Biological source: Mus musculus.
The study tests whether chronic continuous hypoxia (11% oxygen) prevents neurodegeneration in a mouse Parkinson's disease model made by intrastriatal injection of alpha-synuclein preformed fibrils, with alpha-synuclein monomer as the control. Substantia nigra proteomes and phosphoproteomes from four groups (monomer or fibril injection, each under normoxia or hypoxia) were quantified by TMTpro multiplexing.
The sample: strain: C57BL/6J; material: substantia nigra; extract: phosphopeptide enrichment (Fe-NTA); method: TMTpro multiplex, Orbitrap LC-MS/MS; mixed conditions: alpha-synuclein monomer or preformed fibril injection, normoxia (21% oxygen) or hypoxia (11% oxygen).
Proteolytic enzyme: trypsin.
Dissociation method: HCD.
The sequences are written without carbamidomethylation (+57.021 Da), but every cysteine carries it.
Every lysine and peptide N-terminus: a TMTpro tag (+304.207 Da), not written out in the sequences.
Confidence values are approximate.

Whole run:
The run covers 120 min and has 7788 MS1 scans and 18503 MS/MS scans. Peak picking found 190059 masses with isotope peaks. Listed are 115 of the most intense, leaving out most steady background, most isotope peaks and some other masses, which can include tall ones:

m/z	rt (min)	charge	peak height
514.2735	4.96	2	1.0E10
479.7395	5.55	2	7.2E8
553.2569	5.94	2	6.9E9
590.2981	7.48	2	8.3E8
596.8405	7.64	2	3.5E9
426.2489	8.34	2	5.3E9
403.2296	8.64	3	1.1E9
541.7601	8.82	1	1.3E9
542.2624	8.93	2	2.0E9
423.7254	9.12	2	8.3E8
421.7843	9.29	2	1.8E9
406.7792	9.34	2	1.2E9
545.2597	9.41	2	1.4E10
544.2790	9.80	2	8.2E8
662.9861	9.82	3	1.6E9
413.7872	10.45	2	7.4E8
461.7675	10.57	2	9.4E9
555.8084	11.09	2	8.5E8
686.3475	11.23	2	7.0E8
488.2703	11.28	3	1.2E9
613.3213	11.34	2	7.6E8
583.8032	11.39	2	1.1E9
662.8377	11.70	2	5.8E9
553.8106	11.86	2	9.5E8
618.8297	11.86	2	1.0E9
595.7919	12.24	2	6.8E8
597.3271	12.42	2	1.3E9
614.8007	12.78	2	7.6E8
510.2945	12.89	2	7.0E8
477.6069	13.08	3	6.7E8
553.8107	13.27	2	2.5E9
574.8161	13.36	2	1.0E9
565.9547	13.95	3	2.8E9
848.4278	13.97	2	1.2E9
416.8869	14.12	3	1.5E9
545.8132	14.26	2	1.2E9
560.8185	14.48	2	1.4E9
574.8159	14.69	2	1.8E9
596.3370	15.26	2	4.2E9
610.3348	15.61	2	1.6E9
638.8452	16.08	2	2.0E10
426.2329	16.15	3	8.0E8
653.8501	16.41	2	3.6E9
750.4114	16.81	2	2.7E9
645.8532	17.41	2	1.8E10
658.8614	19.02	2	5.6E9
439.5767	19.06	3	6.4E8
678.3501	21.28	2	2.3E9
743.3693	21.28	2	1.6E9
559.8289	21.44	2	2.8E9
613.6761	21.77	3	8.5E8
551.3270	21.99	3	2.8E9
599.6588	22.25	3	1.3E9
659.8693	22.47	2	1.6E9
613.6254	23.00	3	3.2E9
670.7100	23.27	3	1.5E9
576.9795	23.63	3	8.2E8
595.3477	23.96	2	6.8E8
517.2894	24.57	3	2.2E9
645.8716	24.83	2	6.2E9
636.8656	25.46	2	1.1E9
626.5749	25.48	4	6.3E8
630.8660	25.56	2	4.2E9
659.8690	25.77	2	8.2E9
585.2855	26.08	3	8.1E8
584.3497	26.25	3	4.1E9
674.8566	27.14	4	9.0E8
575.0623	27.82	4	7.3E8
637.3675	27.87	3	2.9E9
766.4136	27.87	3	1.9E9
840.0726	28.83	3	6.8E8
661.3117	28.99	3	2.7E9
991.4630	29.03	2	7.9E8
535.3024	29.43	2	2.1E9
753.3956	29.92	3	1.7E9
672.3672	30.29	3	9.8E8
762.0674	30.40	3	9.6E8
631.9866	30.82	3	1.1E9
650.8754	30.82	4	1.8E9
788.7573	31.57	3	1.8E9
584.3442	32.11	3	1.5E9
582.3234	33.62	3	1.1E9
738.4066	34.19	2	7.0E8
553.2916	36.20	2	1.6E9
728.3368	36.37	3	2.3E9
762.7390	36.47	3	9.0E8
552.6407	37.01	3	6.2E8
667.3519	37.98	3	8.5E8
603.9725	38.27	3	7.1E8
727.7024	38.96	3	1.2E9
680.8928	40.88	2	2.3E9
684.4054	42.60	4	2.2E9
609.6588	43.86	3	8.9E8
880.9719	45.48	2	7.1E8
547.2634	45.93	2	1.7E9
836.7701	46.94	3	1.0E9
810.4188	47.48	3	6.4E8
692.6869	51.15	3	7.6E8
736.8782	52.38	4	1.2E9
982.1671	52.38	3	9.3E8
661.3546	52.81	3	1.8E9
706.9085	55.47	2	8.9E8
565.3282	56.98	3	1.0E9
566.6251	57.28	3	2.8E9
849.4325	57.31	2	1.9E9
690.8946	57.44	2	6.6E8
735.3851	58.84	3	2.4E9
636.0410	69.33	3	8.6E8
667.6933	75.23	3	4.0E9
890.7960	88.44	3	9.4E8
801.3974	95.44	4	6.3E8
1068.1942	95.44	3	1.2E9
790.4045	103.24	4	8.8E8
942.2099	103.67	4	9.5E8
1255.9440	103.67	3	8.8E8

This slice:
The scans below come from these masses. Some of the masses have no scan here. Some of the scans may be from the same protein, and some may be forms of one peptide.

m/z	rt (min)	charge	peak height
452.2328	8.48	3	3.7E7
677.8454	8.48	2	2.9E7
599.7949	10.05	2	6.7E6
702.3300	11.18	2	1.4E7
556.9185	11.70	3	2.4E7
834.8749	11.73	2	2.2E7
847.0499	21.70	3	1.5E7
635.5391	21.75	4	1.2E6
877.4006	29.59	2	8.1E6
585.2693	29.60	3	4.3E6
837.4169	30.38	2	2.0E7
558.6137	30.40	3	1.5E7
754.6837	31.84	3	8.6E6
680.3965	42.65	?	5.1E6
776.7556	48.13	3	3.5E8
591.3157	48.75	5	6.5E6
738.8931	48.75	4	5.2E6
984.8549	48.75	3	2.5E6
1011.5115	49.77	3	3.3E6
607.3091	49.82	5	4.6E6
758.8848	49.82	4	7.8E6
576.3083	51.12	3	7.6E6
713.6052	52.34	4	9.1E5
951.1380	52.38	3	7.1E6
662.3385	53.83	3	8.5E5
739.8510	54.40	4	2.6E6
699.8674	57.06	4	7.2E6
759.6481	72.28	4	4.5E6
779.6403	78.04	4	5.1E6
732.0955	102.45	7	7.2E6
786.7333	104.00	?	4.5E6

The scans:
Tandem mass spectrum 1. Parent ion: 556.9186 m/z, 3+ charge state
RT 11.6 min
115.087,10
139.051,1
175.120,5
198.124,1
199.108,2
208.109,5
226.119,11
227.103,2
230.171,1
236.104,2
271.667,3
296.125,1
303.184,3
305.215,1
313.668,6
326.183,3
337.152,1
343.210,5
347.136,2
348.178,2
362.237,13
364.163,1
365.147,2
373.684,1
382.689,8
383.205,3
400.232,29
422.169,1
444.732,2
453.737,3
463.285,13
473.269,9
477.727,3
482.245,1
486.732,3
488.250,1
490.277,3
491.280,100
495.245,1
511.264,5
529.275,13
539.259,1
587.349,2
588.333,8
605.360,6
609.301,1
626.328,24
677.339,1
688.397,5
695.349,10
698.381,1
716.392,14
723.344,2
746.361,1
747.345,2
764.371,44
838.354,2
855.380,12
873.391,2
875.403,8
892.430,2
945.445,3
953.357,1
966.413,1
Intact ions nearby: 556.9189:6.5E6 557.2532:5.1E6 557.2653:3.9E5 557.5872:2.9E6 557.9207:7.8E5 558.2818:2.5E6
Sequence: GEPQCS(+79.97)PEGPAR (confidence 0.99)
Source protein: Potassium/sodium hyperpolarization-activated cyclic nucleotide-gated channel 2 (Hcn2, O88703)
Identified fragments: 175.120 y1+, 198.124 PQ-CO internal, 199.108 EP-CO internal, 226.119 PQ internal, 227.103 EP internal, 305.215 tag ion, 313.668 y6++, 326.183 y3-NH3+, 343.210 y3+, 348.178 y7-H3PO4++, 362.237 b1+, 383.205 y4-NH3+, 400.232 y4+, 463.285 a2+, 473.269 b2-H2O+, 491.280 b2+, 511.264 y5-H2O+, 529.275 y5+, 588.333 b3+, 609.301 y6-NH3+, 626.328 y6+, 688.397 a4+, 695.349 y7-H3PO4+, 698.381 b4-H2O+, 716.392 b4+, 855.380 y8-H3PO4+, 945.445 b6-H3PO4+, 953.357 y8+

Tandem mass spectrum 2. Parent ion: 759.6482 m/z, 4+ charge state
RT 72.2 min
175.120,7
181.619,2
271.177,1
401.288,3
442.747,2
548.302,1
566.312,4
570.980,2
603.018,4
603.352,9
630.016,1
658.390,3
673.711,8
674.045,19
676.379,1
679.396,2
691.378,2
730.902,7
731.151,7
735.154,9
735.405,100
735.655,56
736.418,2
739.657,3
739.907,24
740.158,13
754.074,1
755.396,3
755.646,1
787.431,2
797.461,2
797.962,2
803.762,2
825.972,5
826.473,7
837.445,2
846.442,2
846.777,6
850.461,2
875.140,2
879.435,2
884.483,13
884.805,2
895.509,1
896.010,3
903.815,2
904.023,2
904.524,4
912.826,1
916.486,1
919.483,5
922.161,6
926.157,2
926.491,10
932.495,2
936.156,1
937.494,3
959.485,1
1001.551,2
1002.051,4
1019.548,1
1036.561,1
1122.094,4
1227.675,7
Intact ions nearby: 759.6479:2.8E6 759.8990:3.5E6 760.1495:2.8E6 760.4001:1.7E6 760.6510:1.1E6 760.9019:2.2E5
Sequence: SSSLGNS(+79.97)PDRGPLRPFVPEQELLR (confidence 0.99)
Source protein: Alpha-tubulin N-acetyltransferase 1 (Atat1, Q8K341)
Identified fragments: 175.120 y1+, 271.177 y2-NH3+, 401.288 y3+, 442.747 y7++, 548.302 b3-H2O+, 566.312 b3+, 603.018 y15+++, 603.352 y15+++ M+1, 658.390 y5+, 673.711 y17+++, 679.396 b4+, 735.154 p-H3PO4++++, 736.418 b5+, 755.396 p-NH3++++, 755.646 p-NH3++++ M+1, 787.431 y6+, 797.461 y13++, 797.962 y13++ M+1, 825.972 y14++, 826.473 y14++ M+1, 850.461 b6+, 884.483 y7+, 895.509 y15-NH3++, 896.010 y15-NH3++ M+1, 904.023 y15++, 904.524 y15++ M+1, 919.483 b7-H3PO4+, 1001.551 y17-NH3++, 1002.051 y17-NH3++ M+1, 1227.675 y10+

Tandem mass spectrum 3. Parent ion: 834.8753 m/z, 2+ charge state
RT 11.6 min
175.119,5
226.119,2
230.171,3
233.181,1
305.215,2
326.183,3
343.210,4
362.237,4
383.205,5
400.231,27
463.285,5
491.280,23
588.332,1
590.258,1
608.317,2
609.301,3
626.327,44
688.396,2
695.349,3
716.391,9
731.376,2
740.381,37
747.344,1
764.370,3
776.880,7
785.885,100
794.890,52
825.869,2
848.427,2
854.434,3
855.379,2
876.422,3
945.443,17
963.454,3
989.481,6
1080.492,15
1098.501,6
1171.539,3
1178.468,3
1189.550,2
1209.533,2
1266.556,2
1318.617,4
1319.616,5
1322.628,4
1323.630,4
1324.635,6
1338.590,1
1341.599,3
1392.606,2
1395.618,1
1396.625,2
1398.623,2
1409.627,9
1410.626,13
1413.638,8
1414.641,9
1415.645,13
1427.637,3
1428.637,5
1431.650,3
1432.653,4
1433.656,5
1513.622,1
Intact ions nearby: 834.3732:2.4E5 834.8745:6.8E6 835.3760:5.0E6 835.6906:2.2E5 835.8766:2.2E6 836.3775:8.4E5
Same neutral mass as scan 1, at another charge and at about the same time. Shared peaks include that scan's b1+, b2+, b3+, b4+, y1+, y3+, y4+ and y6+.
Sequence: GEPQCS(+79.97)PEGPAR (confidence 0.99)
Source protein: Potassium/sodium hyperpolarization-activated cyclic nucleotide-gated channel 2 (Hcn2, O88703)
Identified fragments: 175.119 y1+, 226.119 PQ internal, 305.215 tag ion, 326.183 y3-NH3+, 343.210 y3+, 362.237 b1+, 383.205 y4-NH3+, 400.231 y4+, 463.285 a2+, 491.280 b2+, 588.332 b3+, 608.317 y6-H2O+, 609.301 y6-NH3+, 626.327 y6+, 688.396 a4+, 695.349 y7-H3PO4+, 716.391 b4+, 785.885 p-H3PO4++, 825.869 p-H2O++, 848.427 a5+, 855.379 y8-H3PO4+, 876.422 b5+, 945.443 b6-H3PO4+, 1080.492 y10-H3PO4+, 1171.539 b8-H3PO4+, 1178.468 y10+, 1209.533 y11-H3PO4+

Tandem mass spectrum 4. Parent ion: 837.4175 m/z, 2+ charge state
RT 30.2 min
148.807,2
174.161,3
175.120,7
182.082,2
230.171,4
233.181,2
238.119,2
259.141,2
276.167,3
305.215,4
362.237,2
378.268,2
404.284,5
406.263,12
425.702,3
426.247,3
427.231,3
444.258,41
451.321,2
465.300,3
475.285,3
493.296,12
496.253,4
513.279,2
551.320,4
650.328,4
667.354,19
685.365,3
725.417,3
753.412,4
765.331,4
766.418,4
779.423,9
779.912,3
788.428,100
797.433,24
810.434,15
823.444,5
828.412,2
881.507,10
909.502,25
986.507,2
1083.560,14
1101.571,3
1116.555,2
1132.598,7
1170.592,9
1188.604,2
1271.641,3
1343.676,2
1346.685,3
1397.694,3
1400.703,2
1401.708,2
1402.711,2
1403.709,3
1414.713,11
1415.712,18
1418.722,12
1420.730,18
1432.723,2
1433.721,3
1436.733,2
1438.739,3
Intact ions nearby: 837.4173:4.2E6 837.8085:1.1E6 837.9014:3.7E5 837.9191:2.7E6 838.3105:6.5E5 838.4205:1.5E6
Sequence: TSPYGVPGS(+79.97)PATR (confidence 0.99)
Source protein: Potassium/sodium hyperpolarization-activated cyclic nucleotide-gated channel 2 (Hcn2, O88703)
Identified fragments: 175.120 y1+, 259.141 y2-NH3+, 276.167 y2+, 305.215 tag ion, 378.268 a1+, 406.263 b1+, 426.247 y4-H2O+, 427.231 y4-NH3+, 444.258 y4+, 465.300 a2+, 475.285 b2-H2O+, 493.296 b2+, 513.279 y5-H3PO4+, 667.354 y7-H3PO4+, 725.417 a4+, 753.412 b4+, 765.331 y7+, 766.418 y8-H3PO4+, 788.428 p-H3PO4++, 810.434 b5+, 823.444 y9-H3PO4+, 828.412 p-H2O++, 881.507 a6+, 909.502 b6+, 986.507 y10-H3PO4+, 1083.560 y11-H3PO4+, 1132.598 b9-H3PO4+, 1170.592 y12-H3PO4+

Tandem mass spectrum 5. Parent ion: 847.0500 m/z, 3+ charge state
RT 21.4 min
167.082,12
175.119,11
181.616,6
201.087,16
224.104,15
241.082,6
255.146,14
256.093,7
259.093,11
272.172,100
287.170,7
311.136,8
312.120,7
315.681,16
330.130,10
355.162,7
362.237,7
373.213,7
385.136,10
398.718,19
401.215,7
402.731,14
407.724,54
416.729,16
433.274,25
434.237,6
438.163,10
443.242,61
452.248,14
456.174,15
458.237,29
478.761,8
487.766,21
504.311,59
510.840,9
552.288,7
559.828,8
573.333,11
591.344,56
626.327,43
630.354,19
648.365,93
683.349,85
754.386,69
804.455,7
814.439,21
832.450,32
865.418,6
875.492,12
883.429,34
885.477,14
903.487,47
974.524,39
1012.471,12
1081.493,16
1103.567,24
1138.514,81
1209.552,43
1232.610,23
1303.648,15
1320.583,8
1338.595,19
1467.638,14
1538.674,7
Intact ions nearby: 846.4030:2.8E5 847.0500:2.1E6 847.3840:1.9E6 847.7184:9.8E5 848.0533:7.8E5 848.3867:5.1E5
Sequence: GAASGPSAAEEAGS(+79.97)EEAGPAGEPR (confidence 0.99)
Source protein: Potassium/sodium hyperpolarization-activated cyclic nucleotide-gated channel 2 (Hcn2, O88703)
Identified fragments: 175.119 y1+, 201.087 AE internal, 241.082 EE-H2O internal, 255.146 y2-NH3+, 259.093 EE internal, 272.172 y2+, 312.120 AEE-H2O internal, 330.130 AEE internal, 355.162 EAGP internal, 362.237 b1+, 401.215 y3+, 433.274 b2+, 458.237 y4+, 504.311 b3+, 573.333 b4-H2O+, 591.344 b4+, 626.327 y6+, 630.354 b5-H2O+, 648.365 b5+, 683.349 y7+, 754.386 y8+, 804.455 a7+, 814.439 b7-H2O+, 832.450 b7+, 865.418 y9-H2O+, 875.492 a8+, 883.429 y9+, 885.477 b8-H2O+, 903.487 b8+, 974.524 b9+, 1012.471 y10+, 1081.493 y11-H3PO4+, 1103.567 b10+, 1138.514 y12-H3PO4+, 1209.552 y13-H3PO4+, 1232.610 b11+, 1303.648 b12+, 1338.595 y14-H3PO4+, 1467.638 y15-H3PO4+, 1538.674 y16-H3PO4+

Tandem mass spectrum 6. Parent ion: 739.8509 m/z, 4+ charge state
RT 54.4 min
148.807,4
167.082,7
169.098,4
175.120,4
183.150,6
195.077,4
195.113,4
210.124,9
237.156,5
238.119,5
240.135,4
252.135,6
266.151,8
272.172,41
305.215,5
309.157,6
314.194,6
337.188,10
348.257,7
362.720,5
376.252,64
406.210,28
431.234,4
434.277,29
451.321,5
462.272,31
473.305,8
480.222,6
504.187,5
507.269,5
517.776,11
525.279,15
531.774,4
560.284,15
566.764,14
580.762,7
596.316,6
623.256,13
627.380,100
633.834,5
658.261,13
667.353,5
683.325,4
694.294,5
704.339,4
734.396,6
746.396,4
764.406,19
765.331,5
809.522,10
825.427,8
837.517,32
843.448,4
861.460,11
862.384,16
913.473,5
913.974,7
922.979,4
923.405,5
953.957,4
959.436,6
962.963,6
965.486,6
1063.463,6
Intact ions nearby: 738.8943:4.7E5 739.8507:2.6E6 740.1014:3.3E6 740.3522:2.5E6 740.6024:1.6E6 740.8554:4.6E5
Sequence: APPGPLPPAAS(+79.97)PGPPAAS(+79.97)PPAAPSS(+79.97)PR (confidence 0.80) / APPGPLPPAAS(+79.97)PGPPAAS(+79.97)PPAAPS(+79.97)SPR (confidence 0.10)
The site of the modification is ambiguous.
Source protein: Potassium/sodium hyperpolarization-activated cyclic nucleotide-gated channel 2 (Hcn2, O88703)
Identified fragments for the leading candidate: 169.098 PA internal, 175.120 y1+, 195.113 PP internal, 240.135 PAA internal, 252.135 PPG internal, 266.151 PPA internal, 272.172 y2+, 305.215 tag ion, 337.188 PPAA internal, 348.257 a1+, 376.252 b1+, 431.234 y9-H3PO4++, 462.272 PPGPL internal, 473.305 b2+, 480.222 y9++, 504.187 PPAAS(+79.97) internal, 525.279 y5-H3PO4+, 596.316 y6-H3PO4+, 623.256 y5+, 627.380 b4+, 667.353 y7-H3PO4+, 694.294 y6+, 764.406 y8-H3PO4+, 765.331 y7+, 809.522 a6+, 837.517 b6+, 861.460 y9-H3PO4+, 862.384 y8+, 959.436 y9+

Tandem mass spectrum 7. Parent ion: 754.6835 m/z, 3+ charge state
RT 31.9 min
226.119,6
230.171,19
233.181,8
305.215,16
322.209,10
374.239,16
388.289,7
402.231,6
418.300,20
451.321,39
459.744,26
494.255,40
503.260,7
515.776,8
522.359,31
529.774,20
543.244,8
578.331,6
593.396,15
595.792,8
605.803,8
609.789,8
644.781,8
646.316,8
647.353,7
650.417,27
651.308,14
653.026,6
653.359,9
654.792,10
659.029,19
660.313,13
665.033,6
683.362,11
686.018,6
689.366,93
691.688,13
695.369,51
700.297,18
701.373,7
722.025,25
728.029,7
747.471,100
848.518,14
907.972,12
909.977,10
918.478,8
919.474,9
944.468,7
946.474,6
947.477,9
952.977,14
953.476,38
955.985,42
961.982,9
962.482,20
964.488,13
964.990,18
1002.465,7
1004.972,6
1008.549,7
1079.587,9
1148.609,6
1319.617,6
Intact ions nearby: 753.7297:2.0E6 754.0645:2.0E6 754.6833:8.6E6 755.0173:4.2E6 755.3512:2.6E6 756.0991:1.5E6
Sequence: LCS(+79.97)RDS(+79.97)ACTPGAAK (confidence 0.99)
Source protein: Potassium/sodium hyperpolarization-activated cyclic nucleotide-gated channel 2 (Hcn2, O88703)
Identified fragments: 226.119 PGA internal, 305.215 tag ion, 374.239 y5++, 402.231 b4-H3PO4++, 418.300 b1+, 451.321 y1+, 459.744 b5-H3PO4++, 522.359 y2+, 543.244 b6-H3PO4++, 578.331 b2+, 593.396 y3+, 647.353 b3-H3PO4+, 650.417 y4+, 722.025 p-H3PO4+++, 747.471 y5+, 848.518 y6+, 918.478 b5-H3PO4+, 919.474 b5-H3PO4+ M+1, 1008.549 y7+, 1079.587 y8+, 1148.609 y9-H3PO4+

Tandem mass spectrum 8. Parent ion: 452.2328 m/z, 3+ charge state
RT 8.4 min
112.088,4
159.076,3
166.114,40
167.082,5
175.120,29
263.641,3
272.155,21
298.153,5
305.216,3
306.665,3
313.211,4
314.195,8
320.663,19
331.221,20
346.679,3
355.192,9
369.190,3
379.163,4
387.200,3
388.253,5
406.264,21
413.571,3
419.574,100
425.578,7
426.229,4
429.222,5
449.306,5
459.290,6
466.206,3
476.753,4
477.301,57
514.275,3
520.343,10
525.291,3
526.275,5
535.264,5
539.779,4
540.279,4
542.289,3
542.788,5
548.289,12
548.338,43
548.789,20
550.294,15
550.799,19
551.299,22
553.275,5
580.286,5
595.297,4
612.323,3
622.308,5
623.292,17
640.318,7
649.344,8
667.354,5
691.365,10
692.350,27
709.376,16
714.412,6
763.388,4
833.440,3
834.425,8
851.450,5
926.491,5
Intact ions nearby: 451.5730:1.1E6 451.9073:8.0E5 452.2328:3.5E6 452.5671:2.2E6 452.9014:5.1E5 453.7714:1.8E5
Sequence: TAAPS(+79.97)PDRR (confidence 0.99)
Source protein: Potassium/sodium hyperpolarization-activated cyclic nucleotide-gated channel 2 (Hcn2, O88703)
Identified fragments: 112.088 imm R-NH3, 166.114 y2++, 175.120 y1+, 263.641 y4-NH3++, 272.155 y4++, 305.216 tag ion, 306.665 y5-H3PO4++, 313.211 y2-H2O+, 314.195 y2-NH3+, 331.221 y2+, 355.192 y6-H3PO4++, 369.190 PDR internal, 406.264 b1+, 419.574 p-H3PO4+++, 426.229 y8-H3PO4++, 429.222 y3-NH3+, 449.306 a2+, 459.290 b2-H2O+, 477.301 b2+, 520.343 a3+, 525.291 y4-H2O+, 526.275 y4-NH3+, 548.338 b3+, 612.323 y5-H3PO4+, 709.376 y6-H3PO4+, 714.412 b5-H3PO4+, 851.450 y8-H3PO4+, 926.491 b7-H3PO4+

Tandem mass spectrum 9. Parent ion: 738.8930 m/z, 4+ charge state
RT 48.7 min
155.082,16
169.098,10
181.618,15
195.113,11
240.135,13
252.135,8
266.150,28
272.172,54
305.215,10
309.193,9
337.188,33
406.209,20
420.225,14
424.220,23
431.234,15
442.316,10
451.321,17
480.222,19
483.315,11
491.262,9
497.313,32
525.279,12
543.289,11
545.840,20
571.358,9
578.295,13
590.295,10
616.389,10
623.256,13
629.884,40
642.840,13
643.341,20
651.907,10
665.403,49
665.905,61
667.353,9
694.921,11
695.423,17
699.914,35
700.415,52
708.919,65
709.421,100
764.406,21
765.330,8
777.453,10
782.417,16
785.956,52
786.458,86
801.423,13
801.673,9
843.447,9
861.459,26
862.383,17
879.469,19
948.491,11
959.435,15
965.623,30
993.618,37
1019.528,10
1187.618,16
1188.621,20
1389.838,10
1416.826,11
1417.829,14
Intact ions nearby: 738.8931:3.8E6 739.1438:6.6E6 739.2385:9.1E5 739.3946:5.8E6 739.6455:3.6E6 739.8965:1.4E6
Sequence: RAPPGPLPPAASPGPPAASPPAAPSS(+79.97)PR (confidence 0.90) / RAPPGPLPPAASPGPPAASPPAAPS(+79.97)SPR (confidence 0.05)
The site of the modification is ambiguous.
Source protein: Potassium/sodium hyperpolarization-activated cyclic nucleotide-gated channel 2 (Hcn2, O88703)
Identified fragments for the leading candidate: 155.082 PG internal, 169.098 AP internal, 195.113 PP internal, 240.135 PAA internal, 252.135 PPG internal, 266.150 APP internal, 272.172 y2+, 305.215 tag ion, 337.188 PPAA internal, 420.225 PGPPA internal, 424.220 PPAAS internal, 431.234 y9-H3PO4++, 480.222 y9++, 491.262 PGPPAA internal, 497.313 b7++, 525.279 y5-H3PO4+, 545.840 b8++, 623.256 y5+, 629.884 b10++, 642.840 y14-H3PO4++, 643.341 y14-H3PO4++ M+1, 665.403 b11++, 665.905 b11++ M+1, 667.353 y7-H3PO4+, 699.914 b12-H2O++, 700.415 b12-H2O++ M+1, 708.919 b12++, 709.421 b12++ M+1, 764.406 y8-H3PO4+, 765.330 y7+, 785.956 b14++, 786.458 b14++ M+1, 861.459 y9-H3PO4+, 862.383 y8+, 948.491 y10-H3PO4+, 959.435 y9+, 965.623 a7+, 993.618 b7+, 1019.528 y11-H3PO4+, 1187.618 y13-H3PO4+, 1188.621 y13-H3PO4+ M+1, 1416.826 b12+, 1417.829 b12+ M+1

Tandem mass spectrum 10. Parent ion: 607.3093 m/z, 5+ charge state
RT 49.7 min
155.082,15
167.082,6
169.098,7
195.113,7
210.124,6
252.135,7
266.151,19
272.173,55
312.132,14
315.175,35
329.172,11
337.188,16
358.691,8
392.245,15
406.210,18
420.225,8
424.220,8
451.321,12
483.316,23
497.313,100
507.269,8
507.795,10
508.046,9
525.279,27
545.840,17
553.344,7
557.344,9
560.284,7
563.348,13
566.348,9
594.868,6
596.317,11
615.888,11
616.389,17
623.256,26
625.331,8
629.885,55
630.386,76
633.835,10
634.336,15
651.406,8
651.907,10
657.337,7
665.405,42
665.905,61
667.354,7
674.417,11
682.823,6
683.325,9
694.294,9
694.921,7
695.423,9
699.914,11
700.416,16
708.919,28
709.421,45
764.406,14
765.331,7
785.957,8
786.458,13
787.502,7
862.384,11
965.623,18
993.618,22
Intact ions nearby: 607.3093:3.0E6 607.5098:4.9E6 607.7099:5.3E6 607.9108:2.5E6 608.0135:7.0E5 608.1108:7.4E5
Compared with scan 9, this peptide measures about 79.97 Da heavier. The peaks in common include that scan's b10++, b11++, b12++, b14++, y2+, y5+, y7+ and y8+.
Sequence: RAPPGPLPPAASPGPPAAS(+79.97)PPAAPSS(+79.97)PR (confidence 0.85)
Source protein: Potassium/sodium hyperpolarization-activated cyclic nucleotide-gated channel 2 (Hcn2, O88703)
Identified fragments: 155.082 PG internal, 169.098 AP internal, 195.113 PP internal, 252.135 PPG internal, 266.151 APP internal, 272.173 y2+, 312.132 y5++, 337.188 PPAA internal, 392.245 b5++, 420.225 PGPPA internal, 424.220 PPAAS internal, 497.313 b7++, 525.279 y5-H3PO4+, 545.840 b8++, 596.317 y6-H3PO4+, 623.256 y5+, 629.885 b10++, 630.386 b10++ M+1, 665.405 b11++, 665.905 b11++ M+1, 667.354 y7-H3PO4+, 682.823 y14-H3PO4++, 683.325 y14-H3PO4++ M+1, 694.294 y6+, 699.914 b12-H2O++, 700.416 b12-H2O++ M+1, 708.919 b12++, 709.421 b12++ M+1, 764.406 y8-H3PO4+, 765.331 y7+, 785.957 b14++, 786.458 b14++ M+1, 862.384 y8+, 965.623 a7+, 993.618 b7+

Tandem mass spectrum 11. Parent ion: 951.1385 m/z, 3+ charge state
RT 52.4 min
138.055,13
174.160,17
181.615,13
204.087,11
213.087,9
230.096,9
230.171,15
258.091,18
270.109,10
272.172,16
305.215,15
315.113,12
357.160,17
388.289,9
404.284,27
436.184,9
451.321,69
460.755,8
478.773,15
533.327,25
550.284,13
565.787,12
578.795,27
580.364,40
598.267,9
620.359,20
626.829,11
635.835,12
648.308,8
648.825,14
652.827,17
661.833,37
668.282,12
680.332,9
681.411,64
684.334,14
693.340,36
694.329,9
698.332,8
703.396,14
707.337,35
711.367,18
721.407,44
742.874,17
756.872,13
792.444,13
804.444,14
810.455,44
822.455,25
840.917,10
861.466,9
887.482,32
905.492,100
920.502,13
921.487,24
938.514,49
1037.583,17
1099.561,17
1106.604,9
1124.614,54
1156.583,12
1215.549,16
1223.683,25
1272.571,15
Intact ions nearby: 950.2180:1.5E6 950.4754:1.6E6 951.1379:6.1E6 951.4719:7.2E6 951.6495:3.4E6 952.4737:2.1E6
Sequence: VESTTT(+79.97)PDGPCVVSVQETEK (confidence 0.98)
Source protein: tRNA-specific adenosine deaminase 2 (Adat2, Q6P6J0)
Identified fragments: 213.087 PD internal, 230.096 PC-CO internal, 258.091 PC internal, 270.109 PDG internal, 305.215 tag ion, 315.113 GPC internal, 357.160 PCV internal, 404.284 b1+, 451.321 y1+, 460.755 y5-H2O++, 533.327 b2+, 580.364 y2+, 620.359 b3+, 681.411 y3+, 703.396 b4-H2O+, 721.407 b4+, 792.444 y4-H2O+, 804.444 b5-H2O+, 810.455 y4+, 822.455 b5+, 905.492 b6-H3PO4+, 920.502 y5-H2O+, 921.487 y5-NH3+, 938.514 y5+, 1037.583 y6+, 1106.604 y7-H2O+, 1124.614 y7+, 1215.549 b8+, 1223.683 y8+, 1272.571 b9+

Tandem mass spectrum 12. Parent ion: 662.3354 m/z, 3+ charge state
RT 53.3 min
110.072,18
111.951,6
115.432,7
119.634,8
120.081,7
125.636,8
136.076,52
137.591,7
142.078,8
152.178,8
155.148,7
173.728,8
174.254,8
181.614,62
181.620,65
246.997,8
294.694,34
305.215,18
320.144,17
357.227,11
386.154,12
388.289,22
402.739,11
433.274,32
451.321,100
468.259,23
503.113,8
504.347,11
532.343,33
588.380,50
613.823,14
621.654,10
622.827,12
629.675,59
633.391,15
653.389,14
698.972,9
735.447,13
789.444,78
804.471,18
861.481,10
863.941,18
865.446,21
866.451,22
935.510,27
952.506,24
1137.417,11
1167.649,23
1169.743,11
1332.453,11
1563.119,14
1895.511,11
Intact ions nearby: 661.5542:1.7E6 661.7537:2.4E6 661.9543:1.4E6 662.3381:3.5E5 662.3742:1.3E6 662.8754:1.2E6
Sequence: QVEQYMS(+79.97)FHK (confidence 0.99)
Source protein: Potassium/sodium hyperpolarization-activated cyclic nucleotide-gated channel 2 (Hcn2, O88703) (or a close relative)
Identified fragments: 110.072 imm H, 120.081 imm F, 136.076 imm Y, 294.694 y2++, 305.215 tag ion, 402.739 y4-H3PO4++, 433.274 b1+, 451.321 y1+, 468.259 y5-H3PO4++, 504.347 a2+, 532.343 b2+, 588.380 y2+, 613.823 y7-H3PO4++, 629.675 p-H3PO4+++, 633.391 a3+, 735.447 y3+, 789.444 b4+, 804.471 y4-H3PO4+, 935.510 y5-H3PO4+, 952.506 b5+

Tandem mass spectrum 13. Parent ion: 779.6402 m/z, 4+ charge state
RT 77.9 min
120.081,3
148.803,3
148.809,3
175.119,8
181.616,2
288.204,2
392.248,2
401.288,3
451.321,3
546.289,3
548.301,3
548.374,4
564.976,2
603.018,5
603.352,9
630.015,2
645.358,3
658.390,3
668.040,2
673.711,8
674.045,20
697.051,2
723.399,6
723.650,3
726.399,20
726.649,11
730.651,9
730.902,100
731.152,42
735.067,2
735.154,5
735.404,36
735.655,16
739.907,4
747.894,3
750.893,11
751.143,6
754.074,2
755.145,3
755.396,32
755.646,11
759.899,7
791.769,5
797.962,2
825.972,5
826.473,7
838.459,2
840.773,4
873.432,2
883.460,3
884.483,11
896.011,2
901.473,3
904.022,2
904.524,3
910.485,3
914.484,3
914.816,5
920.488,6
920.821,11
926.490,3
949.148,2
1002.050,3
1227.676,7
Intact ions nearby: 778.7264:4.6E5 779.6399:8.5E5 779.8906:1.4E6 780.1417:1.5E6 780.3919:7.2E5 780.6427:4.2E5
Compared with scan 2, this peptide measures about 79.97 Da heavier. Shared peaks include scan 2's y3+, y5+, y7+, y10+, y14++, y15++, y15+++ and y17+++.
Sequence: SS(+79.97)SLGNS(+79.97)PDRGPLRPFVPEQELLR (confidence 0.55) / SSS(+79.97)LGNS(+79.97)PDRGPLRPFVPEQELLR (confidence 0.30)
The site of the modification is ambiguous.
Source protein: Alpha-tubulin N-acetyltransferase 1 (Atat1, Q8K341)
Identified fragments for the leading candidate: 120.081 imm F, 175.119 y1+, 288.204 y2+, 392.248 b1+, 401.288 y3+, 548.301 b3-H3PO4+, 603.018 y15+++, 603.352 y15+++ M+1, 658.390 y5+, 673.711 y17+++, 755.145 p-H3PO4++++, 825.972 y14++, 826.473 y14++ M+1, 884.483 y7+, 904.022 y15++, 904.524 y15++ M+1, 1227.676 y10+

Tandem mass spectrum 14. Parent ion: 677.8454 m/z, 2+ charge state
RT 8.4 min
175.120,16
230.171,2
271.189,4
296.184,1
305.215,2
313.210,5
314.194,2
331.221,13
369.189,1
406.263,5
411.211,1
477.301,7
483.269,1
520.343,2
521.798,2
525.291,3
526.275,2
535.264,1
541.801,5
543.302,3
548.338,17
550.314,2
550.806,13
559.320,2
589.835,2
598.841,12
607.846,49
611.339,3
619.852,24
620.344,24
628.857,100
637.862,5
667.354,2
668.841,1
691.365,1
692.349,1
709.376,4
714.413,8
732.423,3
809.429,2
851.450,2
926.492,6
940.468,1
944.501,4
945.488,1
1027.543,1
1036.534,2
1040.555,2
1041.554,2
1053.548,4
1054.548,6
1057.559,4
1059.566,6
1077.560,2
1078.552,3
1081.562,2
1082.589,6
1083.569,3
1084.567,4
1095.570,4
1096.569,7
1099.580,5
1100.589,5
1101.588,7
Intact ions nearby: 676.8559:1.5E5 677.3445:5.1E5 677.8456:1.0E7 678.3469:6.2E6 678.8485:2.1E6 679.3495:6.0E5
Same neutral mass as scan 8, at another charge and at about the same time. Recurring here: that scan's b1+, b2+, b3+, y1+ and y2+.
Sequence: TAAPS(+79.97)PDRR (confidence 0.99)
Source protein: Potassium/sodium hyperpolarization-activated cyclic nucleotide-gated channel 2 (Hcn2, O88703)
Identified fragments: 175.120 y1+, 305.215 tag ion, 313.210 y2-H2O+, 314.194 y2-NH3+, 331.221 y2+, 369.189 PDR internal, 406.263 b1+, 477.301 b2+, 520.343 a3+, 525.291 y4-H2O+, 526.275 y4-NH3+, 541.801 b8-H3PO4++, 543.302 y4+, 548.338 b3+, 628.857 p-H3PO4++, 668.841 p-H2O++, 709.376 y6-H3PO4+, 714.413 b5-H3PO4+, 851.450 y8-H3PO4+, 926.492 b7-H3PO4+, 1082.589 b8-H3PO4+

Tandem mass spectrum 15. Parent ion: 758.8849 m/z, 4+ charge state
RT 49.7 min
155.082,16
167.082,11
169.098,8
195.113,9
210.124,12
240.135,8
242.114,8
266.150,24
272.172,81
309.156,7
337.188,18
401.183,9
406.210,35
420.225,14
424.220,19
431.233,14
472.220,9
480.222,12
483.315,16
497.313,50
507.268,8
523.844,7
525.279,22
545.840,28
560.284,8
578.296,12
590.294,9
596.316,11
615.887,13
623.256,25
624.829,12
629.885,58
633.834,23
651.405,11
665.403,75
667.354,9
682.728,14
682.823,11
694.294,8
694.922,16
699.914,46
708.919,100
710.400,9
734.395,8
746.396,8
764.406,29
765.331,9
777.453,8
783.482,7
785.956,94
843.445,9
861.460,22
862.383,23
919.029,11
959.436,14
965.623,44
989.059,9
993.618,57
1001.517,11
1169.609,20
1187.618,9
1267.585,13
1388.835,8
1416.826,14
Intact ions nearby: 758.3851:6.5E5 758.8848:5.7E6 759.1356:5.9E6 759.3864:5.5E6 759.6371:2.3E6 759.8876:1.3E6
The same neutral mass as scan 10, at another charge and at about the same time. Recurring here: scan 10's b11++, b12++, b14++, y2+, y5+, y6+, y7+ and y8+.
Sequence: RAPPGPLPPAASPGPPAAS(+79.97)PPAAPSS(+79.97)PR (confidence 0.90) / RAPPGPLPPAASPGPPAAS(+79.97)PPAAPS(+79.97)SPR (confidence 0.05)
The site of the modification is ambiguous.
Source protein: Potassium/sodium hyperpolarization-activated cyclic nucleotide-gated channel 2 (Hcn2, O88703)
Identified fragments for the leading candidate: 155.082 PG internal, 169.098 AP internal, 195.113 PP internal, 240.135 PAA internal, 242.114 SPG internal, 266.150 APP internal, 272.172 y2+, 337.188 PPAA internal, 420.225 PGPPA internal, 424.220 PPAAS internal, 431.233 y9-H3PO4++, 480.222 y9++, 497.313 b7++, 525.279 y5-H3PO4+, 545.840 b8++, 596.316 y6-H3PO4+, 623.256 y5+, 629.885 b10++, 665.403 b11++, 667.354 y7-H3PO4+, 682.823 y14-H3PO4++, 694.294 y6+, 699.914 b12-H2O++, 708.919 b12++, 734.395 p-H3PO4++++, 764.406 y8-H3PO4+, 765.331 y7+, 783.482 b5+, 785.956 b14++, 861.460 y9-H3PO4+, 862.383 y8+, 959.436 y9+, 965.623 a7+, 993.618 b7+, 1267.585 y13-H3PO4+, 1388.835 a12+, 1416.826 b12+

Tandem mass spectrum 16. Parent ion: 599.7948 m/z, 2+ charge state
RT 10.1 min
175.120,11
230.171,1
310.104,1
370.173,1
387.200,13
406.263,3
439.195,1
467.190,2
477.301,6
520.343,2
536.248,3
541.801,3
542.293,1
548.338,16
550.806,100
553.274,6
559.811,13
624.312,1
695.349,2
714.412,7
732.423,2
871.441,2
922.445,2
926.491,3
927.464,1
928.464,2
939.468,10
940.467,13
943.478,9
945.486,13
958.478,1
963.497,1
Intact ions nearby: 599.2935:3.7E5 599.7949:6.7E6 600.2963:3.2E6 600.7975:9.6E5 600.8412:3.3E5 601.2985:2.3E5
Relative to scan 14, the neutral mass is about 156.10 Da lighter. Recurring here: that scan's b1+, b2+, b3+ and y1+. Moved by the same mass: that scan's y4+ to 387.200 (y3+ here).
Sequence: TAAPS(+79.97)PDR (confidence 0.99)
Source protein: Potassium/sodium hyperpolarization-activated cyclic nucleotide-gated channel 2 (Hcn2, O88703)
Identified fragments: 175.120 y1+, 370.173 y3-NH3+, 387.200 y3+, 406.263 b1+, 477.301 b2+, 520.343 a3+, 548.338 b3+, 550.806 p-H3PO4++, 553.274 y5-H3PO4+, 624.312 y6-H3PO4+, 695.349 y7-H3PO4+, 714.412 b5-H3PO4+, 926.491 b7-H3PO4+

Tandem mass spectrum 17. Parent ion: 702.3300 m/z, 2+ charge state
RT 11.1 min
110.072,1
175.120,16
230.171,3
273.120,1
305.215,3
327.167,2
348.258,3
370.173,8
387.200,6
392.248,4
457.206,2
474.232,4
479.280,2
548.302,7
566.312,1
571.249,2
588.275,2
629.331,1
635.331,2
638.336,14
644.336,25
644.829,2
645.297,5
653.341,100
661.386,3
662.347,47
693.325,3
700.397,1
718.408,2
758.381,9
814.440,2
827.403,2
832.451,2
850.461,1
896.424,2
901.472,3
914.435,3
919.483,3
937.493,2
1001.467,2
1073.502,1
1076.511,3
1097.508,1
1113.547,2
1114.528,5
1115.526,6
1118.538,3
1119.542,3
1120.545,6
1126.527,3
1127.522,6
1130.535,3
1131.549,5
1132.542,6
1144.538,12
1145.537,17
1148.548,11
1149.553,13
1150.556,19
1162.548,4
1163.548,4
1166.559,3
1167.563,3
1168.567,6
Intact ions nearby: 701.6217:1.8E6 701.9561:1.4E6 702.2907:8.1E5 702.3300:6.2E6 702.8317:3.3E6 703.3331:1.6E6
Sequence: SSS(+79.97)LGNSPDR (confidence 0.98)
Source protein: Alpha-tubulin N-acetyltransferase 1 (Atat1, Q8K341)
Identified fragments: 175.120 y1+, 273.120 y2-NH3+, 305.215 tag ion, 370.173 y3-NH3+, 387.200 y3+, 392.248 b1+, 457.206 y4-NH3+, 474.232 y4+, 479.280 b2+, 548.302 b3-H3PO4+, 571.249 y5-NH3+, 588.275 y5+, 645.297 y6+, 653.341 p-H3PO4++, 661.386 b4-H3PO4+, 693.325 p-H2O++, 718.408 b5-H3PO4+, 758.381 y7+, 827.403 y8-H3PO4+, 832.451 b6-H3PO4+, 914.435 y9-H3PO4+, 919.483 b7-H3PO4+

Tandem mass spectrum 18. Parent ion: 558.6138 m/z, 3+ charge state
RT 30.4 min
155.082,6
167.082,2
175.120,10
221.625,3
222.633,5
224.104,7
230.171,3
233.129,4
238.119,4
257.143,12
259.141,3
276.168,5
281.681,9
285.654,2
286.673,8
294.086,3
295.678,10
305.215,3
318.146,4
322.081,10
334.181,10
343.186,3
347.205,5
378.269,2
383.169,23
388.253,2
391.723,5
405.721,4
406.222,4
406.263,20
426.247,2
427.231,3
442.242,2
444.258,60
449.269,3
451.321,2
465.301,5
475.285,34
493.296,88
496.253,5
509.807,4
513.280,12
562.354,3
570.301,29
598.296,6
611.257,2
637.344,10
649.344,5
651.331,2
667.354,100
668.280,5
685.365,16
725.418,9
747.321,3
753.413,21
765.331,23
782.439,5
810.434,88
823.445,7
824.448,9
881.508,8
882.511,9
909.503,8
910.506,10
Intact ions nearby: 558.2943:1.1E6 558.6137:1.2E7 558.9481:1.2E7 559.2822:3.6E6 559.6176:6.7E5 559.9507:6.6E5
Same neutral mass as scan 4, in a different charge state and at about the same time. Shared peaks include that scan's b2+, b4+, b5+, b6+, y1+, y2+, y4+ and y7+.
Sequence: TSPYGVPGS(+79.97)PATR (confidence 0.99)
Source protein: Potassium/sodium hyperpolarization-activated cyclic nucleotide-gated channel 2 (Hcn2, O88703)
Identified fragments: 155.082 PG internal, 175.120 y1+, 222.633 y4++, 257.143 y5-H3PO4++, 259.141 y2-NH3+, 276.168 y2+, 285.654 y6-H3PO4++, 305.215 tag ion, 318.146 PYG internal, 322.081 PGS(+79.97) internal, 334.181 y7-H3PO4++, 347.205 y3+, 378.269 a1+, 383.169 y7++, 406.263 b1+, 426.247 y4-H2O+, 427.231 y4-NH3+, 444.258 y4+, 465.301 a2+, 475.285 b2-H2O+, 493.296 b2+, 513.280 y5-H3PO4+, 562.354 a3+, 570.301 y6-H3PO4+, 611.257 y5+, 667.354 y7-H3PO4+, 668.280 y6+, 725.418 a4+, 747.321 y7-H2O+, 753.413 b4+, 765.331 y7+, 782.439 a5+, 810.434 b5+, 823.445 y9-H3PO4+, 881.508 a6+, 909.503 b6+

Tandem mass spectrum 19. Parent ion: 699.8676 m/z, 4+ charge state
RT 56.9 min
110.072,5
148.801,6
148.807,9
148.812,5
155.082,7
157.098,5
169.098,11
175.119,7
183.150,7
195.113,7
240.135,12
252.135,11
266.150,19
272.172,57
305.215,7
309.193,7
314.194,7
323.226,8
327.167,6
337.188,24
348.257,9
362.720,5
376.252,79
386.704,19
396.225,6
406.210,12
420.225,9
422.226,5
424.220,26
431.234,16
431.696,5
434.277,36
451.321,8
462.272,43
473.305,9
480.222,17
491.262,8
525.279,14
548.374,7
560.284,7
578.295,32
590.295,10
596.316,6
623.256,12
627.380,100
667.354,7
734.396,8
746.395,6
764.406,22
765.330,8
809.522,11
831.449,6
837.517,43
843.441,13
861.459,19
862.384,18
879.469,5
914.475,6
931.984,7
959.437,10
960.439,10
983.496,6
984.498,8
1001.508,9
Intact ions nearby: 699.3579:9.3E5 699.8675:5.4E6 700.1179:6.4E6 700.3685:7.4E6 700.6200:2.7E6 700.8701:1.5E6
Relative to scan 9, the neutral mass is about 156.10 Da lighter. Shared peaks include that scan's y2+, y5+, y7+, y8+, y9+ and y9++. Shifted by that mass: that scan's b7+ to 837.517 (b6+ here).
Sequence: APPGPLPPAASPGPPAASPPAAPSS(+79.97)PR (confidence 0.80) / APPGPLPPAASPGPPAASPPAAPS(+79.97)SPR (confidence 0.10)
The site of the modification is ambiguous.
Source protein: Potassium/sodium hyperpolarization-activated cyclic nucleotide-gated channel 2 (Hcn2, O88703)
Identified fragments for the leading candidate: 155.082 PG internal, 169.098 PA internal, 175.119 y1+, 195.113 PP internal, 240.135 PAA internal, 252.135 PPG internal, 266.150 PPA internal, 272.172 y2+, 305.215 tag ion, 327.167 PAAS internal, 337.188 PPAA internal, 348.257 a1+, 376.252 b1+, 420.225 PGPPA internal, 424.220 PPAAS internal, 431.234 y9-H3PO4++, 431.696 y8++, 462.272 PPGPL internal, 473.305 b2+, 480.222 y9++, 491.262 PGPPAA internal, 525.279 y5-H3PO4+, 596.316 y6-H3PO4+, 623.256 y5+, 627.380 b4+, 667.354 y7-H3PO4+, 764.406 y8-H3PO4+, 765.330 y7+, 809.522 a6+, 837.517 b6+, 861.459 y9-H3PO4+, 862.384 y8+, 959.437 y9+, 960.439 y9+ M+1

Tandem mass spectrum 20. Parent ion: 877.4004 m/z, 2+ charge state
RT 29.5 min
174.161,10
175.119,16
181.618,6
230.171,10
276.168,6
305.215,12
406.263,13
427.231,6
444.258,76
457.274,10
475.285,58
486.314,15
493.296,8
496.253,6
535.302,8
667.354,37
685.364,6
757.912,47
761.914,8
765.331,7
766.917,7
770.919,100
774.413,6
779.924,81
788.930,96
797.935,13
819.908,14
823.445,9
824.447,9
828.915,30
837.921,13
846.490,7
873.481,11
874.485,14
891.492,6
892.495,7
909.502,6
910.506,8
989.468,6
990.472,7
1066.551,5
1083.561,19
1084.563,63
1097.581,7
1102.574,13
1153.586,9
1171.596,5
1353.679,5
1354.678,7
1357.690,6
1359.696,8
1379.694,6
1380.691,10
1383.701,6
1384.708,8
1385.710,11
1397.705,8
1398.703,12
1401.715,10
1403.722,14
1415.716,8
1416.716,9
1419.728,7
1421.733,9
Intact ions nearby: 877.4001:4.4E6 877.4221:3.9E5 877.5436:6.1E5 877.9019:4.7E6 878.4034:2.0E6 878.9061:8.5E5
Compared with scan 4, the neutral mass is about 79.97 Da heavier. Recurring here: scan 4's b1+, y1+, y2+, y4+ and y7+. Moved by the same mass: scan 4's b6+ to 989.468.
Sequence: TS(+79.97)PYGVPGS(+79.97)PATR (confidence 0.99)
Source protein: Potassium/sodium hyperpolarization-activated cyclic nucleotide-gated channel 2 (Hcn2, O88703)
Identified fragments: 175.119 y1+, 276.168 y2+, 305.215 tag ion, 406.263 b1+, 427.231 y4-NH3+, 444.258 y4+, 475.285 b2-H3PO4+, 667.354 y7-H3PO4+, 765.331 y7+, 823.445 y9-H3PO4+, 824.447 y9-H3PO4+ M+1, 891.492 b6-H3PO4+, 989.468 b6+, 990.472 b6+ M+1, 1083.561 y11-H3PO4+

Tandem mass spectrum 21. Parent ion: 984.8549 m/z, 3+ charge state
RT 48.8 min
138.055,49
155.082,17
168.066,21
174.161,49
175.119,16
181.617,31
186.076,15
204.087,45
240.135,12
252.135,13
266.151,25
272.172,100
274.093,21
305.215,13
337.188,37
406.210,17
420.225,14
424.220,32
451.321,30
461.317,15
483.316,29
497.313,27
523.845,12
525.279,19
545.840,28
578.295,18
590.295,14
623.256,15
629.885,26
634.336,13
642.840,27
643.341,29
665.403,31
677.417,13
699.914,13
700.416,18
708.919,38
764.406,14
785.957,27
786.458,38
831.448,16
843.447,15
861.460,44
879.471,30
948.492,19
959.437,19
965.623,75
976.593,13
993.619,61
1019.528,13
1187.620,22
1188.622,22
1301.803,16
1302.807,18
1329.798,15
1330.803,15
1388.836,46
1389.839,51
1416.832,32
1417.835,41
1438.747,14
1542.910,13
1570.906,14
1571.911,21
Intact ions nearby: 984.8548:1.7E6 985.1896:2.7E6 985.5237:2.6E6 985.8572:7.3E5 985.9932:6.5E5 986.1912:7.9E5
The same neutral mass as scan 9, at another charge and at about the same time. Recurring here: that scan's b10++, b11++, b12+, b12++, b14++, y2+, y5+ and y9+.
Sequence: RAPPGPLPPAASPGPPAASPPAAPSS(+79.97)PR (confidence 0.95)
Source protein: Potassium/sodium hyperpolarization-activated cyclic nucleotide-gated channel 2 (Hcn2, O88703)
Identified fragments: 155.082 PG internal, 175.119 y1+, 240.135 PAA internal, 252.135 PPG internal, 266.151 APP internal, 272.172 y2+, 305.215 tag ion, 337.188 PPAA internal, 420.225 PGPPA internal, 424.220 PPAAS internal, 461.317 b1+, 497.313 b7++, 525.279 y5-H3PO4+, 545.840 b8++, 623.256 y5+, 629.885 b10++, 642.840 y14-H3PO4++, 643.341 y14-H3PO4++ M+1, 665.403 b11++, 699.914 b12-H2O++, 700.416 b12-H2O++ M+1, 708.919 b12++, 764.406 y8-H3PO4+, 785.957 b14++, 786.458 b14++ M+1, 861.460 y9-H3PO4+, 948.492 y10-H3PO4+, 959.437 y9+, 965.623 a7+, 976.593 b7-NH3+, 993.619 b7+, 1019.528 y11-H3PO4+, 1187.620 y13-H3PO4+, 1188.622 y13-H3PO4+ M+1, 1301.803 a11+, 1302.807 a11+ M+1, 1329.798 b11+, 1330.803 b11+ M+1, 1388.836 a12+, 1389.839 a12+ M+1, 1416.832 b12+, 1417.835 b12+ M+1, 1438.747 y16-H3PO4+, 1542.910 a14+, 1570.906 b14+, 1571.911 b14+ M+1

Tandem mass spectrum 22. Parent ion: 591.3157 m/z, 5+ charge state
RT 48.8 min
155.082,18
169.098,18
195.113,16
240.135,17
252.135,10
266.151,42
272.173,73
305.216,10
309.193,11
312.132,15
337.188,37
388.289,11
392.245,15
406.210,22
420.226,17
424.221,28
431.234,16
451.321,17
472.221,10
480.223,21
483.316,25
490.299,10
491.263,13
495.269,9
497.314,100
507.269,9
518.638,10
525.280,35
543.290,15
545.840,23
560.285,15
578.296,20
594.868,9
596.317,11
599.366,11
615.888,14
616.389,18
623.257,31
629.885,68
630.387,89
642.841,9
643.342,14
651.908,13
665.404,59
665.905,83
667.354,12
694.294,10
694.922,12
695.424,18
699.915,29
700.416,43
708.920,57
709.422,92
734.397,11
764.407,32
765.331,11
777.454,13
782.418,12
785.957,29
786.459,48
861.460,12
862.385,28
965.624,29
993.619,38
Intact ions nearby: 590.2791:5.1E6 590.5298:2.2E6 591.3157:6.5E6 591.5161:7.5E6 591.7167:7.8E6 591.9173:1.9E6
The same neutral mass as scan 21, in a different charge state and at about the same time. Shared peaks include scan 21's b7++, b8++, b10++, b11++, b12++, b14++, y2+ and y5+.
Sequence: RAPPGPLPPAASPGPPAASPPAAPSS(+79.97)PR (confidence 0.85)
Source protein: Potassium/sodium hyperpolarization-activated cyclic nucleotide-gated channel 2 (Hcn2, O88703)
Identified fragments: 155.082 PG internal, 169.098 AP internal, 195.113 PP internal, 240.135 PAA internal, 252.135 PPG internal, 266.151 APP internal, 272.173 y2+, 305.216 tag ion, 312.132 y5++, 337.188 PPAA internal, 392.245 b5++, 420.226 PGPPA internal, 424.221 PPAAS internal, 431.234 y9-H3PO4++, 480.223 y9++, 491.263 PGPPAA internal, 497.314 b7++, 525.280 y5-H3PO4+, 545.840 b8++, 596.317 y6-H3PO4+, 623.257 y5+, 629.885 b10++, 630.387 b10++ M+1, 642.841 y14-H3PO4++, 643.342 y14-H3PO4++ M+1, 665.404 b11++, 665.905 b11++ M+1, 667.354 y7-H3PO4+, 694.294 y6+, 699.915 b12-H2O++, 700.416 b12-H2O++ M+1, 708.920 b12++, 709.422 b12++ M+1, 764.407 y8-H3PO4+, 765.331 y7+, 785.957 b14++, 786.459 b14++ M+1, 861.460 y9-H3PO4+, 862.385 y8+, 965.624 a7+, 993.619 b7+

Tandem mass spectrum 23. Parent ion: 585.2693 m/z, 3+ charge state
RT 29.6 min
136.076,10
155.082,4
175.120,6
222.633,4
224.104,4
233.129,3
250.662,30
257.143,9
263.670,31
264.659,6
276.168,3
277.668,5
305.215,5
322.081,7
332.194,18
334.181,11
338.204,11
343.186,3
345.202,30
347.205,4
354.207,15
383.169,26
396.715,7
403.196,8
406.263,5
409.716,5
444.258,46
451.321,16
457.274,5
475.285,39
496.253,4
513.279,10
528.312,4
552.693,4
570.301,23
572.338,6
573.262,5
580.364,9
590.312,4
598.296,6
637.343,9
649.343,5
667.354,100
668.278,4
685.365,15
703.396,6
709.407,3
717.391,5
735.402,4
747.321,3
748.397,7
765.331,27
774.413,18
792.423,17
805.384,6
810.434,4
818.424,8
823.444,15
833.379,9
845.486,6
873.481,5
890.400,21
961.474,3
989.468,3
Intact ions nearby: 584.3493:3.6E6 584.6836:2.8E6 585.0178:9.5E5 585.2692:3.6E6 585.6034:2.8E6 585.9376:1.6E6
The same neutral mass as scan 20, in a different charge state and at about the same time. Recurring here: scan 20's b1+, b6+, y1+, y2+, y4+ and y7+.
Sequence: TS(+79.97)PYGVPGS(+79.97)PATR (confidence 0.99)
Source protein: Potassium/sodium hyperpolarization-activated cyclic nucleotide-gated channel 2 (Hcn2, O88703)
Identified fragments: 136.076 imm Y, 155.082 PG internal, 175.120 y1+, 222.633 y4++, 257.143 y5-H3PO4++, 276.168 y2+, 305.215 tag ion, 322.081 PGS(+79.97) internal, 334.181 y7-H3PO4++, 347.205 y3+, 383.169 y7++, 406.263 b1+, 444.258 y4+, 475.285 b2-H3PO4+, 513.279 y5-H3PO4+, 570.301 y6-H3PO4+, 572.338 b3-H3PO4+, 573.262 b2+, 667.354 y7-H3PO4+, 668.278 y6+, 735.402 b4-H3PO4+, 747.321 y7-H2O+, 765.331 y7+, 792.423 b5-H3PO4+, 805.384 a4+, 823.444 y9-H3PO4+, 833.379 b4+, 890.400 b5+, 961.474 a6+, 989.468 b6+

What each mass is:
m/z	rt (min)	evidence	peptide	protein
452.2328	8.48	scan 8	TAAPS(+79.97)PDRR	Hcn2
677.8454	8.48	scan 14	TAAPS(+79.97)PDRR	Hcn2
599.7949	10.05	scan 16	TAAPS(+79.97)PDR	Hcn2
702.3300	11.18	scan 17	SSS(+79.97)LGNSPDR	Atat1
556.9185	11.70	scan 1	GEPQCS(+79.97)PEGPAR	Hcn2
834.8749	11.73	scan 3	GEPQCS(+79.97)PEGPAR	Hcn2
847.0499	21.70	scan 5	GAASGPSAAEEAGS(+79.97)EEAGPAGEPR	Hcn2
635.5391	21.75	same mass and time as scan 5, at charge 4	GAASGPSAAEEAGS(+79.97)EEAGPAGEPR	Hcn2
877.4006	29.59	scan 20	TS(+79.97)PYGVPGS(+79.97)PATR	Hcn2
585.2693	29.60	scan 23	TS(+79.97)PYGVPGS(+79.97)PATR	Hcn2
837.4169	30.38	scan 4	TSPYGVPGS(+79.97)PATR	Hcn2
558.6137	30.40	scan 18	TSPYGVPGS(+79.97)PATR	Hcn2
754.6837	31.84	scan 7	LCS(+79.97)RDS(+79.97)ACTPGAAK	Hcn2
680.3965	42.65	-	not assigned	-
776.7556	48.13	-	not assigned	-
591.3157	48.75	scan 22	RAPPGPLPPAASPGPPAASPPAAPSS(+79.97)PR	Hcn2
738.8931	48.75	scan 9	RAPPGPLPPAASPGPPAASPPAAPSS(+79.97)PR (site uncertain)	Hcn2
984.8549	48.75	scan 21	RAPPGPLPPAASPGPPAASPPAAPSS(+79.97)PR	Hcn2
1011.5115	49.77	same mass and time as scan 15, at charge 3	RAPPGPLPPAASPGPPAAS(+79.97)PPAAPSS(+79.97)PR (site uncertain)	Hcn2
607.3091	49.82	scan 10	RAPPGPLPPAASPGPPAAS(+79.97)PPAAPSS(+79.97)PR	Hcn2
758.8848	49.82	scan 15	RAPPGPLPPAASPGPPAAS(+79.97)PPAAPSS(+79.97)PR (site uncertain)	Hcn2
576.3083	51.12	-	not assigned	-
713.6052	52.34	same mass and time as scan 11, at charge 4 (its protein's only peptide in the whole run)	VESTTT(+79.97)PDGPCVVSVQETEK	Adat2 (rests on one peptide)
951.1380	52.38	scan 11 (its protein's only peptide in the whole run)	VESTTT(+79.97)PDGPCVVSVQETEK	Adat2 (rests on one peptide)
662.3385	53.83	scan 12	QVEQYMS(+79.97)FHK	Hcn2 (or a close relative)
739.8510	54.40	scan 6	APPGPLPPAAS(+79.97)PGPPAAS(+79.97)PPAAPSS(+79.97)PR (site uncertain)	Hcn2
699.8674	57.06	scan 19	APPGPLPPAASPGPPAASPPAAPSS(+79.97)PR (site uncertain)	Hcn2
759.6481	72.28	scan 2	SSSLGNS(+79.97)PDRGPLRPFVPEQELLR	Atat1
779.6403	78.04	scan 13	SS(+79.97)SLGNS(+79.97)PDRGPLRPFVPEQELLR (site uncertain)	Atat1
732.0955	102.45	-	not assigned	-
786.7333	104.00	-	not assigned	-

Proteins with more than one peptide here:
- Scans 1, 3, 4, 5, 6, 7, 8, 9, 10, 12, 14, 15, 16, 18, 19, 20, 21, 22 and 23: 9 peptides of Potassium/sodium hyperpolarization-activated cyclic nucleotide-gated channel 2 (Hcn2, O88703). These scans cover residues 62-75, 85-96, 106-129, 455-464, 732-759, 763-775 and 830-838 of its 863 residues. 1 of the peptides could also come from a close relative.
- Scans 2, 13 and 17: 2 peptides of Alpha-tubulin N-acetyltransferase 1 (Atat1, Q8K341). These scans cover residues 270-293 of its 421 residues.